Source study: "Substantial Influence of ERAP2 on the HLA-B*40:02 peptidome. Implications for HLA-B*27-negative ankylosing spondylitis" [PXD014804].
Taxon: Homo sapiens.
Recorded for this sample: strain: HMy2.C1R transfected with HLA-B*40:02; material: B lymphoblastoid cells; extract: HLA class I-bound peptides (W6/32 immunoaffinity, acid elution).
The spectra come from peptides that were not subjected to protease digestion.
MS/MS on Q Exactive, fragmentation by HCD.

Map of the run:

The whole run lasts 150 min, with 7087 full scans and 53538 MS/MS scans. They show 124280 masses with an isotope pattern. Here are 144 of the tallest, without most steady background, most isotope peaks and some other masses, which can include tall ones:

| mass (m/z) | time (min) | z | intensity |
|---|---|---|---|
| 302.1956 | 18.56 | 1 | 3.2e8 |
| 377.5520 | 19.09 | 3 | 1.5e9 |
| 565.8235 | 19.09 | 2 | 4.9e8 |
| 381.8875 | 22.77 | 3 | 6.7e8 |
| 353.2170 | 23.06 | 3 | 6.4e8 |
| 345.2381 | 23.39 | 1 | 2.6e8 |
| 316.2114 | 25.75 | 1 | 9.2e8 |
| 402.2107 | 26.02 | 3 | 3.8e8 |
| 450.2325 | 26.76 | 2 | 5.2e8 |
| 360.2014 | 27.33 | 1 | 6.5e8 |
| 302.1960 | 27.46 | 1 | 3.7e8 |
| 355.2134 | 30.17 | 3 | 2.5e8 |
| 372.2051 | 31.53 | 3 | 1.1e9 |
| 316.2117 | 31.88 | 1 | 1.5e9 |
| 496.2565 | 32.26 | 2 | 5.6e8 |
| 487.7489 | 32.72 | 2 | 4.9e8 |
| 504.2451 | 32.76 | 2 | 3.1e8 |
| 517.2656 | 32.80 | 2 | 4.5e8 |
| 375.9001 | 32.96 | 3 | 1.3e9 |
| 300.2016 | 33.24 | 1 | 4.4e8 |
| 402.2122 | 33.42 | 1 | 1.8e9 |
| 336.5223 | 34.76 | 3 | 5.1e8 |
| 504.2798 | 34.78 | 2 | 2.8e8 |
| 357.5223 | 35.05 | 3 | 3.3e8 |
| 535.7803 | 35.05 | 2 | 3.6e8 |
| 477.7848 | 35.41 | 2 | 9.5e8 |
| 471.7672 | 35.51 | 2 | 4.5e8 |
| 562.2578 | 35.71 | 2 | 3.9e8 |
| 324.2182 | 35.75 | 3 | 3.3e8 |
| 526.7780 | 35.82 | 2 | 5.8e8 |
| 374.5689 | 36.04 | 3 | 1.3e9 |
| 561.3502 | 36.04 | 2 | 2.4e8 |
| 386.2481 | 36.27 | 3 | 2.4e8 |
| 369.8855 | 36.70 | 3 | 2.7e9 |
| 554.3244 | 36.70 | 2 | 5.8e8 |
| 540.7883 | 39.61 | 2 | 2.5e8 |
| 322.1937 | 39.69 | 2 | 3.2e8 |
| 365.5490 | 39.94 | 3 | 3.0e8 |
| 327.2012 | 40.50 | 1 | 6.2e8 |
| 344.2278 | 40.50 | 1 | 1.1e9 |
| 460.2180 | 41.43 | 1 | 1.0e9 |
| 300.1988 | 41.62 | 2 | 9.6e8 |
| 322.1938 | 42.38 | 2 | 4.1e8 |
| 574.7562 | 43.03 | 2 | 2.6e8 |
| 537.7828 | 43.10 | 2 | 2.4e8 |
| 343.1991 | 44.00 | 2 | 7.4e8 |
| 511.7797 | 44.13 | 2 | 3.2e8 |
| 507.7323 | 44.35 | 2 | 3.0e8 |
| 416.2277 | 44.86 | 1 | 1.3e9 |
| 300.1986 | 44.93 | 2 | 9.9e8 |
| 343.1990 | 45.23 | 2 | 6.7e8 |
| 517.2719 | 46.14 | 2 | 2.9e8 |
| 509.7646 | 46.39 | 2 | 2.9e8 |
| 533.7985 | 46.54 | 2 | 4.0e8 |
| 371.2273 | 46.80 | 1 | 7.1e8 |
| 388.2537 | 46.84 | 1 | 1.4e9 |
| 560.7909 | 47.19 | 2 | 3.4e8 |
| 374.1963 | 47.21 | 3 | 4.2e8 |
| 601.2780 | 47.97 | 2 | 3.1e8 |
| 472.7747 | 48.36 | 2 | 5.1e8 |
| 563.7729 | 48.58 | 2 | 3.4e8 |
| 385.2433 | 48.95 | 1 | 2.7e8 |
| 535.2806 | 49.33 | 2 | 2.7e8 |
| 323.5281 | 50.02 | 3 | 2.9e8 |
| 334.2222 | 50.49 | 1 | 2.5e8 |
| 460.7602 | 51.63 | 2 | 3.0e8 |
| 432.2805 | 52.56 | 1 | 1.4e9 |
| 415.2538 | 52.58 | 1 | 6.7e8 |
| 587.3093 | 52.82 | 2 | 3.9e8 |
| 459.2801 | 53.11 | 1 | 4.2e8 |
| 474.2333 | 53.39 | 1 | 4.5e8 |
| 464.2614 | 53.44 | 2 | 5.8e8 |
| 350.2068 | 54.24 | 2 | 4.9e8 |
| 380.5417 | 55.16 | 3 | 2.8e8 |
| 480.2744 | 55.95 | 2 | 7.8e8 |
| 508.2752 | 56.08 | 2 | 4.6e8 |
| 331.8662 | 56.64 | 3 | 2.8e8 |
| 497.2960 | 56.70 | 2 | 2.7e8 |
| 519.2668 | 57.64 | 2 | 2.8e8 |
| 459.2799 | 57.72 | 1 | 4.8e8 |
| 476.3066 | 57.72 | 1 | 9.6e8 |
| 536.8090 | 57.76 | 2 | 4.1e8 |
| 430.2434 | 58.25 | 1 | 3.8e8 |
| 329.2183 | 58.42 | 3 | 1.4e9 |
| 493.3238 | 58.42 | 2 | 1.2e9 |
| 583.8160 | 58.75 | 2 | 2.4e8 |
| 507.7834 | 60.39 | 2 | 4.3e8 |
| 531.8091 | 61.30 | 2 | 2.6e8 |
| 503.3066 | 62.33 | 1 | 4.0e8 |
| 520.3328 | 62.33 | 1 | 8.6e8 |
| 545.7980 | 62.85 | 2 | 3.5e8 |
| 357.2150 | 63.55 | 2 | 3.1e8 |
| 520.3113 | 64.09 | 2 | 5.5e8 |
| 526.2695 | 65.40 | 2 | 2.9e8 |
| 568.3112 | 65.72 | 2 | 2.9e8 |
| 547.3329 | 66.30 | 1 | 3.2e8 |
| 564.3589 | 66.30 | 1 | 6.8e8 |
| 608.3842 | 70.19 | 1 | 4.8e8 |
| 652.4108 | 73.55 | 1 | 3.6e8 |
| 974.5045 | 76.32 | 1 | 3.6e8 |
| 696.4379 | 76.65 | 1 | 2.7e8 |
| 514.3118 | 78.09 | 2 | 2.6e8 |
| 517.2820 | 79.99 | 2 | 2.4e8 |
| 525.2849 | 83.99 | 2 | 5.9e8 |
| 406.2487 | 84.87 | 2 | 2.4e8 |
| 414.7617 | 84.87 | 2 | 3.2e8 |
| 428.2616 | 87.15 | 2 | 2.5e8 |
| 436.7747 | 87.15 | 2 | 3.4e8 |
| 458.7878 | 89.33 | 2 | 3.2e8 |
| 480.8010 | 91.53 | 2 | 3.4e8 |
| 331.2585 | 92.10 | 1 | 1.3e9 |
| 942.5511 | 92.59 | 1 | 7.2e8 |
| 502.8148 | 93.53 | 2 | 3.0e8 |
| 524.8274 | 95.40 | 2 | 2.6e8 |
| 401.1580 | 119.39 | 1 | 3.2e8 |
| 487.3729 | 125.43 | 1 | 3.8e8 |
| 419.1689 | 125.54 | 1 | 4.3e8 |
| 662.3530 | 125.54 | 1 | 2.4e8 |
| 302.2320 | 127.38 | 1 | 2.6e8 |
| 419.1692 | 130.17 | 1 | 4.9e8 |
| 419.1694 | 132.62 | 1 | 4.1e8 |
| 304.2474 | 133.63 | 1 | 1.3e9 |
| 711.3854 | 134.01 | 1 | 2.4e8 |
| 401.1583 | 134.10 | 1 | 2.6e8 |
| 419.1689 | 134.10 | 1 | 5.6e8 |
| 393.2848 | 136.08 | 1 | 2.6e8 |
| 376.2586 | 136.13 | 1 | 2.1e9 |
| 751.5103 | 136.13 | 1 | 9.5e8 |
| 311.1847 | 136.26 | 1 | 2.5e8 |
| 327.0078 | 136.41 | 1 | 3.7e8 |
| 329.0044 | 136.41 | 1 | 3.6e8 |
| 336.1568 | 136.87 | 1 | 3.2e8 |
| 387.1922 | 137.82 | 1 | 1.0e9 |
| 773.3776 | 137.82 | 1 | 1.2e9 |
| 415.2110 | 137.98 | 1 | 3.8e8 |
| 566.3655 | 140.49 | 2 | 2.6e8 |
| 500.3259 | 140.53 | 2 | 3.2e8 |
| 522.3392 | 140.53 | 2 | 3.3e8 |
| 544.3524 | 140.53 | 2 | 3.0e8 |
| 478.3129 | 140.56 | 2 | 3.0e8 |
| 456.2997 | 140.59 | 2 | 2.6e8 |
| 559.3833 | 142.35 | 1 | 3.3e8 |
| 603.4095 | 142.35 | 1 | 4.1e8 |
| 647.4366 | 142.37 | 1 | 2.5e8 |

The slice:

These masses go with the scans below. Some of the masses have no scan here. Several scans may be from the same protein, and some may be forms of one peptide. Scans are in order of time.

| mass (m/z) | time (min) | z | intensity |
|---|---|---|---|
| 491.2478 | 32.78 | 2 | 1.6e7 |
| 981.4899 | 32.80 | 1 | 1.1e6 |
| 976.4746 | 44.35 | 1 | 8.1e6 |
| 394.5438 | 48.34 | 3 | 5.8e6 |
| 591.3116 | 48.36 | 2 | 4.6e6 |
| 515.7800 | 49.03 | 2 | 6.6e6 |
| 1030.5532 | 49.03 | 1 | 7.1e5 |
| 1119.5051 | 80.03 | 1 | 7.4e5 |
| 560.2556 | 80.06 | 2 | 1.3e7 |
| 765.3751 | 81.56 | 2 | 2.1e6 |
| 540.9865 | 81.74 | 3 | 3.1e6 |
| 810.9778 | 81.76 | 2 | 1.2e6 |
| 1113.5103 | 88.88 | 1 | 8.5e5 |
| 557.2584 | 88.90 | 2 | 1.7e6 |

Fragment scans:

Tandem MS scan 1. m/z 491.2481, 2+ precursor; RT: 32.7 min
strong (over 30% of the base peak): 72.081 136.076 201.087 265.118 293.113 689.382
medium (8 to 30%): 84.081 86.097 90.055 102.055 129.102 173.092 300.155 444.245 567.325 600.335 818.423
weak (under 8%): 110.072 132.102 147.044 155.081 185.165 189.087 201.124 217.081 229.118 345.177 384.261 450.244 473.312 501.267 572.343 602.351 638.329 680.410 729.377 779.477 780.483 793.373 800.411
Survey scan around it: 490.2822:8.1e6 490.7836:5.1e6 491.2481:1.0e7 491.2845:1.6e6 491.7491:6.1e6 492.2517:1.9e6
Match: YESEKVGVA, probability 0.99
Source protein: Synaptosomal-associated protein 29 (SNAP29, O95721)
Peak assignments: [(72.081, "imm. V"), (84.081, "imm. K-NH3"), (90.055, "y1+"), (102.055, "imm. E"), (136.076, "imm. Y"), (189.087, "int. ES-CO"), (217.081, "int. ES"), (265.118, "a2+"), (293.113, "b2+"), (345.177, "int. SEK"), (384.261, "int. KVGV"), (444.245, "int. SEKV"), (473.312, "y5+"), (602.351, "y6+"), (689.382, "y7+"), (793.373, "b7+"), (800.411, "y8-H2O+"), (818.423, "y8+")]
Likely interfering peptide: AEVLPSHKV [z=2] - b2+ 201.087, b3+ 300.155, y5+ 567.325, y6+ 680.410, y7+ 779.477

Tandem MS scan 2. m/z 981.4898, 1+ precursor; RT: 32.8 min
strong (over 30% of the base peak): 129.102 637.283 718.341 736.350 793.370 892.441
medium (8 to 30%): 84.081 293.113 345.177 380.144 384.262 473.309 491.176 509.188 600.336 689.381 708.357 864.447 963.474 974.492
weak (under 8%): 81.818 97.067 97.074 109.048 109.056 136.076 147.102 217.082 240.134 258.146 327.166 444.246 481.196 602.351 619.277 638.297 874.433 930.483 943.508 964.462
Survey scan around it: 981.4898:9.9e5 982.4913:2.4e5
Same neutral mass as scan 1, in a different charge state and at about the same time. Shared peaks include that scan's b2+, b7+, y5+, y6+ and y7+.
Match: YESEKVGVA, probability 0.99
Source protein: Synaptosomal-associated protein 29 (SNAP29, O95721)
Peak assignments: [(84.081, "imm. K-NH3"), (136.076, "imm. Y"), (217.082, "int. ES"), (240.134, "int. EK-H2O"), (258.146, "int. EK"), (293.113, "b2+"), (327.166, "int. SEK-H2O"), (345.177, "int. SEK"), (380.144, "b3+"), (384.262, "int. KVGV"), (444.246, "int. SEKV"), (473.309, "y5+"), (481.196, "a4+"), (491.176, "b4-H2O+"), (509.188, "b4+"), (602.351, "y6+"), (619.277, "b5-H2O+"), (637.283, "b5+"), (689.381, "y7+"), (708.357, "a6+"), (718.341, "b6-H2O+"), (736.350, "b6+"), (793.370, "b7+"), (864.447, "a8+"), (874.433, "b8-H2O+"), (892.441, "b8+"), (963.474, "precursor-H2O+"), (964.462, "precursor-NH3+")]

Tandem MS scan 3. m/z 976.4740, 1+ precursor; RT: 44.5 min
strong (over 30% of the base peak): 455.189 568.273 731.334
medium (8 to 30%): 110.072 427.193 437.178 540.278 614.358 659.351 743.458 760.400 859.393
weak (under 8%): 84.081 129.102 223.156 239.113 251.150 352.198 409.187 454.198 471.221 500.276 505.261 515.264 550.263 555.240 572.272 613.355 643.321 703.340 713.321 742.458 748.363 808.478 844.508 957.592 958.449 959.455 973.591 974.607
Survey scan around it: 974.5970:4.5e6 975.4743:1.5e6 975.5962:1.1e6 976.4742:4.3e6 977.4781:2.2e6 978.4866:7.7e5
Match: SETHIYQV, probability 0.99
Source protein: Cleavage and polyadenylation specificity factor subunit 2 (CPSF2, Q9P2I0)
Peak assignments: [(110.072, "imm. H"), (223.156, "int. HI-CO"), (239.113, "int. TH"), (251.150, "int. HI"), (352.198, "int. THI"), (427.193, "a4+"), (437.178, "b4-H2O+"), (455.189, "b4+"), (505.261, "y4-NH3+"), (515.264, "int. THIY"), (540.278, "a5+"), (550.263, "b5-H2O+"), (568.273, "b5+"), (659.351, "y5+"), (703.340, "a6+"), (713.321, "b6-H2O+"), (731.334, "b6+"), (760.400, "y6+"), (859.393, "b7+"), (959.455, "precursor-NH3+")]

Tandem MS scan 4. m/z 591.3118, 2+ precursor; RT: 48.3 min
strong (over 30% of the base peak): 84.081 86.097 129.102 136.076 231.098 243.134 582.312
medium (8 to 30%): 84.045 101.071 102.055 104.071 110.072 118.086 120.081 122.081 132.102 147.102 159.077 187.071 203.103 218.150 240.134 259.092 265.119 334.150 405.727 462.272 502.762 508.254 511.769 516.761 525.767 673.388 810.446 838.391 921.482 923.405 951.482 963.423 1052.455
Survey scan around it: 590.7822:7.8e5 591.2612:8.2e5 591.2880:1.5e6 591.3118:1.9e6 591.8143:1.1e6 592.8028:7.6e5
Match: EELHGKNLEL, probability 0.99
Source protein: Transforming acidic coiled-coil-containing protein 3 (TACC3, Q9Y6A5)
Peak assignments: [(84.045, "imm. E-H2O"), (84.081, "imm. K-NH3"), (86.097, "imm. L/I"), (102.055, "a1+"), (110.072, "imm. H"), (132.102, "y1+"), (231.098, "a2+"), (243.134, "y2-H2O+"), (259.092, "b2+"), (405.727, "y7++"), (462.272, "y8++"), (516.761, "b9-H2O++"), (525.767, "b9++"), (582.312, "precursor-H2O++"), (673.388, "y6+"), (810.446, "y7+"), (921.482, "b8+")]

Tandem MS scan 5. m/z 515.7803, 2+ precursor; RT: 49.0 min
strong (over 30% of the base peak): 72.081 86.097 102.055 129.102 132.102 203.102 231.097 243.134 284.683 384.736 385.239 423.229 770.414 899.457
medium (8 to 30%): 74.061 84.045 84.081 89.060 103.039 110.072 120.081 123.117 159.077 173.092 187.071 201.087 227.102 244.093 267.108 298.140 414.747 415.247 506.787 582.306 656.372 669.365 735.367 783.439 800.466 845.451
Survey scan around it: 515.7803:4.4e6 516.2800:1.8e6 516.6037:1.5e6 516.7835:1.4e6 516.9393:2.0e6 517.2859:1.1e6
Match: TEVRVANEL, probability 0.99
Source protein: Solute carrier family 66 member 2 (SLC66A2, Q8N2U9)
Peak assignments: [(72.081, "imm. V"), (74.061, "a1+"), (84.045, "imm. E-H2O"), (86.097, "imm. L/I"), (102.055, "imm. E"), (132.102, "y1+"), (203.102, "a2+"), (231.097, "b2+"), (243.134, "y2-H2O+"), (244.093, "int. NE"), (656.372, "b6+"), (770.414, "b7+"), (783.439, "y7-NH3+"), (800.466, "y7+"), (899.457, "b8+")]

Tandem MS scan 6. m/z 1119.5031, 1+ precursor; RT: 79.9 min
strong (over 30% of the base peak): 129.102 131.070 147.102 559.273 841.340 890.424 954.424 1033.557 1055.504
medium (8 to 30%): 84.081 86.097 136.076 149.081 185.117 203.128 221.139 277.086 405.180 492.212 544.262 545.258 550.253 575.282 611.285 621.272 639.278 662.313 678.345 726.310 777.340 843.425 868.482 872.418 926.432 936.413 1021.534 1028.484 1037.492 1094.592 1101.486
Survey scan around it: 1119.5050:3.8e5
Match: M[Oxidation]EKSFSDLF, probability 0.99
Source protein: Transforming acidic coiled-coil-containing protein 3 (TACC3, Q9Y6A5)
Peak assignments: [(84.081, "imm. K-NH3"), (86.097, "imm. L/I"), (277.086, "b2+"), (405.180, "b3+"), (492.212, "b4+"), (575.282, "b5-CH4SO+"), (611.285, "a5+"), (621.272, "b5-H2O+"), (639.278, "b5+"), (662.313, "b6-CH4SO+"), (726.310, "b6+"), (777.340, "b7-CH4SO+"), (841.340, "b7+"), (843.425, "y7+"), (890.424, "b8-CH4SO+"), (926.432, "a8+"), (936.413, "b8-H2O+"), (954.424, "b8+"), (1055.504, "precursor-CH4SO+"), (1101.486, "precursor-H2O+")]

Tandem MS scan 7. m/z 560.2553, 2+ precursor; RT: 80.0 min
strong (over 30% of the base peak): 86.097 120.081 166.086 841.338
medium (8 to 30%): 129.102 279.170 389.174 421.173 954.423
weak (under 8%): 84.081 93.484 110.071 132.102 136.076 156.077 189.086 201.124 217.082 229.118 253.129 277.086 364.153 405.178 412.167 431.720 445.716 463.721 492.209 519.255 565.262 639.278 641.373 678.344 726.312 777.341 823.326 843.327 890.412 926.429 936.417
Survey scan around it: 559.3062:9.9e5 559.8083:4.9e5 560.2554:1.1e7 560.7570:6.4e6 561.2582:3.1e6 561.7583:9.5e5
The same neutral mass as scan 6, at another charge and at about the same time. Recurring here: scan 6's b2+, b3+, b4+, b5+, b6+, b7+ and b8+.
Match: M[Oxidation]EKSFSDLF, probability 0.99
Source protein: Transforming acidic coiled-coil-containing protein 3 (TACC3, Q9Y6A5)
Peak assignments: [(84.081, "imm. K-NH3"), (86.097, "imm. L/I"), (120.081, "imm. F"), (166.086, "y1+"), (201.124, "int. DL-CO"), (229.118, "int. DL"), (277.086, "b2+"), (279.170, "y2+"), (405.178, "b3+"), (412.167, "b7-H2O++"), (421.173, "b7++"), (492.209, "b4+"), (639.278, "b5+"), (726.312, "b6+"), (777.341, "b7-CH4SO+"), (823.326, "b7-H2O+"), (841.338, "b7+"), (926.429, "a8+"), (936.417, "b8-H2O+"), (954.423, "b8+")]

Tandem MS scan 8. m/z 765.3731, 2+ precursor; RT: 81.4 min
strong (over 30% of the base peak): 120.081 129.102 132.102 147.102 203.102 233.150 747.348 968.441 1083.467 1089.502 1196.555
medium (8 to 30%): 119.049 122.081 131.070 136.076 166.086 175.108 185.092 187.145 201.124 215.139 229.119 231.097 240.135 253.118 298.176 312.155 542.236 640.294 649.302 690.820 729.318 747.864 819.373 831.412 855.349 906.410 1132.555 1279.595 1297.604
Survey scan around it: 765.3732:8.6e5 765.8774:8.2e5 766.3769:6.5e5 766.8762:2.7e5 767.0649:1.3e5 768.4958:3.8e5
Match: KEFSM[Oxidation]TDIDLTTL, probability 0.99
Source protein: GA-binding protein alpha chain (GABPA, Q06546)
Peak assignments: [(120.081, "imm. F"), (132.102, "y1+"), (175.108, "int. TT-CO"), (185.092, "int. TT-H2O"), (201.124, "int. DI-CO"), (203.102, "int. TT"), (215.139, "y2-H2O+"), (229.119, "int. DI"), (233.150, "y2+"), (240.135, "b2-H2O+"), (542.236, "b9++"), (640.294, "b11-H2O++"), (649.302, "b11++"), (690.820, "b12-H2O++"), (855.349, "b7+"), (968.441, "b8+"), (1083.467, "b9+"), (1132.555, "b10-CH4SO+"), (1196.555, "b10+"), (1279.595, "b11-H2O+"), (1297.604, "b11+")]

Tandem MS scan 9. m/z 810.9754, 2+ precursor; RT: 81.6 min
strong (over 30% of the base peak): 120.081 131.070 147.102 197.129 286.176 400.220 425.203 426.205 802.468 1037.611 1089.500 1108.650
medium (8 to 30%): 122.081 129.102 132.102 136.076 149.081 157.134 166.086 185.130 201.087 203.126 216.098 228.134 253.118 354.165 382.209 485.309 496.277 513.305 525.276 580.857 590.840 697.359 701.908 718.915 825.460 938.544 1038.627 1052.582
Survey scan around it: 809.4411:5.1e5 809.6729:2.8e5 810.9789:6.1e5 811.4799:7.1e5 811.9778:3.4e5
Match: ALTNIAVLKHNLNSL, probability 0.99
Source protein: HLA class II histocompatibility antigen, DQ alpha 1 chain (HLA-DQA1, P01909)
Peak assignments: [(132.102, "y1+"), (157.134, "a2+"), (185.130, "b2+"), (216.098, "int. TN"), (228.134, "int. NI"), (286.176, "b3+"), (382.209, "b4-H2O+"), (400.220, "b4+"), (485.309, "a5+"), (496.277, "b5-NH3+"), (513.305, "b5+"), (697.359, "y6+"), (701.908, "b13++"), (718.915, "y13++"), (802.468, "precursor-NH3++"), (825.460, "y7+"), (938.544, "y8+"), (1037.611, "y9+"), (1108.650, "y10+")]

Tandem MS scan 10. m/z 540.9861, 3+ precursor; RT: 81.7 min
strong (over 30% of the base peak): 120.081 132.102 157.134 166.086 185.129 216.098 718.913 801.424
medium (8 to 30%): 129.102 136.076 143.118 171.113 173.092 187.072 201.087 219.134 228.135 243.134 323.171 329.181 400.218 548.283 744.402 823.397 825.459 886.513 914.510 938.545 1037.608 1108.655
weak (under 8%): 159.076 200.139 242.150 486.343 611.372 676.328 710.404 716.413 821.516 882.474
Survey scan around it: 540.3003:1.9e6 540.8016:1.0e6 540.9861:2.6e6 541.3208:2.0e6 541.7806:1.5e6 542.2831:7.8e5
The same neutral mass as scan 9, at another charge and at about the same time. Shared peaks include that scan's b2+, b4+, y1+, y7+, y8+, y9+, y10+ and y13++.
Match: ALTNIAVLKHNLNSL, probability 0.99
Source protein: HLA class II histocompatibility antigen, DQ alpha 1 chain (HLA-DQA1, P01909)
Peak assignments: [(132.102, "y1+"), (157.134, "a2+"), (185.129, "b2+"), (219.134, "y2+"), (329.181, "int. LTN"), (400.218, "b4+"), (611.372, "y11++"), (710.404, "y13-NH3++"), (718.913, "y13++"), (825.459, "y7+"), (938.545, "y8+"), (1037.608, "y9+"), (1108.655, "y10+")]

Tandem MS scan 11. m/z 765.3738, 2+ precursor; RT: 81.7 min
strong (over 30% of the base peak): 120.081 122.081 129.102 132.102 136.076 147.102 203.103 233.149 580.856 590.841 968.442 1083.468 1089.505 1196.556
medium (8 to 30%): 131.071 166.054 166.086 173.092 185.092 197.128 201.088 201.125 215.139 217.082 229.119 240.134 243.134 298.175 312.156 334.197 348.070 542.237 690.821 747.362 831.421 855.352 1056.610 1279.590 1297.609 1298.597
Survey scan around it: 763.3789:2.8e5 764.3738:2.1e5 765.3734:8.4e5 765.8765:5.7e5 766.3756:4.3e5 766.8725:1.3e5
Same precursor as scan 8 and at about the same time. The peaks in common include scan 8's b7+, b8+, b9+, b9++, b10+, b11+, y1+ and y2+.
Match: KEFSM[Oxidation]TDIDLTTL, probability 0.99
Source protein: GA-binding protein alpha chain (GABPA, Q06546)
Peak assignments: [(120.081, "imm. F"), (132.102, "y1+"), (185.092, "int. TT-H2O"), (201.125, "int. DI-CO"), (203.103, "int. TT"), (215.139, "y2-H2O+"), (217.082, "int. TD"), (229.119, "int. DI"), (233.149, "y2+"), (240.134, "b2-H2O+"), (334.197, "y3+"), (542.237, "b9++"), (690.821, "b12-H2O++"), (855.352, "b7+"), (968.442, "b8+"), (1083.468, "b9+"), (1196.556, "b10+"), (1279.590, "b11-H2O+"), (1297.609, "b11+")]

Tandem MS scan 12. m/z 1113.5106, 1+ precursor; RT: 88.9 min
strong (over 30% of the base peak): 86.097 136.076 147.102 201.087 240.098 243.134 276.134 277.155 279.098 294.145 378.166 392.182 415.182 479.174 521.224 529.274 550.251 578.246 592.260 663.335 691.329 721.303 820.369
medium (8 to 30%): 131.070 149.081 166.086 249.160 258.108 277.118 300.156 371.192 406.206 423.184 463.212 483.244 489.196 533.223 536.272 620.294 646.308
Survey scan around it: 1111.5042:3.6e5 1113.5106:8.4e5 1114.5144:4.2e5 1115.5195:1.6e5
Match: AEVDYLEQF, probability 0.99
Source protein: Transforming acidic coiled-coil-containing protein 3 (TACC3, Q9Y6A5)
Peak assignments: [(86.097, "imm. L/I"), (136.076, "imm. Y"), (166.086, "y1+"), (201.087, "b2+"), (276.134, "y2-H2O+"), (294.145, "y2+"), (300.156, "b3+"), (371.192, "int. LEQ"), (378.166, "int. VDY"), (392.182, "int. DYL"), (415.182, "b4+"), (423.184, "y3+"), (521.224, "int. DYLE"), (536.272, "y4+"), (550.251, "a5+"), (578.246, "b5+"), (663.335, "a6+"), (691.329, "b6+"), (820.369, "b7+")]

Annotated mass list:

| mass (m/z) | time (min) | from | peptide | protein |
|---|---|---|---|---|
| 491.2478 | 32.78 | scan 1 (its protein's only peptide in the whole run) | YESEKVGVA | SNAP29 (rests on one peptide) |
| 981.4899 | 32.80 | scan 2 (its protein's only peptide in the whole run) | YESEKVGVA | SNAP29 (rests on one peptide) |
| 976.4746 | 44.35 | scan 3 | SETHIYQV | CPSF2 |
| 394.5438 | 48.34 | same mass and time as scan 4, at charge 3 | EELHGKNLEL | TACC3 |
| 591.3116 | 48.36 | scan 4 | EELHGKNLEL | TACC3 |
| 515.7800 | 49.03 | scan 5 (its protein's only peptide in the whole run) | TEVRVANEL | SLC66A2 (rests on one peptide) |
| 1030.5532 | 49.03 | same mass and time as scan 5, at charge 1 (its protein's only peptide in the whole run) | TEVRVANEL | SLC66A2 (rests on one peptide) |
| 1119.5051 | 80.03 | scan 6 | M[Oxidation]EKSFSDLF | TACC3 |
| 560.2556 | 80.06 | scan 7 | M[Oxidation]EKSFSDLF | TACC3 |
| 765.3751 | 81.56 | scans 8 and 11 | KEFSM[Oxidation]TDIDLTTL | GABPA |
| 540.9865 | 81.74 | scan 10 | ALTNIAVLKHNLNSL | HLA-DQA1 |
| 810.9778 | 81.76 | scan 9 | ALTNIAVLKHNLNSL | HLA-DQA1 |
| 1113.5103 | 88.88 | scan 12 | AEVDYLEQF | TACC3 |
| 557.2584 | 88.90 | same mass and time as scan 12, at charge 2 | AEVDYLEQF | TACC3 |

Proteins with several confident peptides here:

- Scans 4, 6, 7 and 12: 3 peptides of Transforming acidic coiled-coil-containing protein 3 (TACC3, Q9Y6A5). These scans cover residues 536-544, 663-672 and 718-726 of its 838 residues.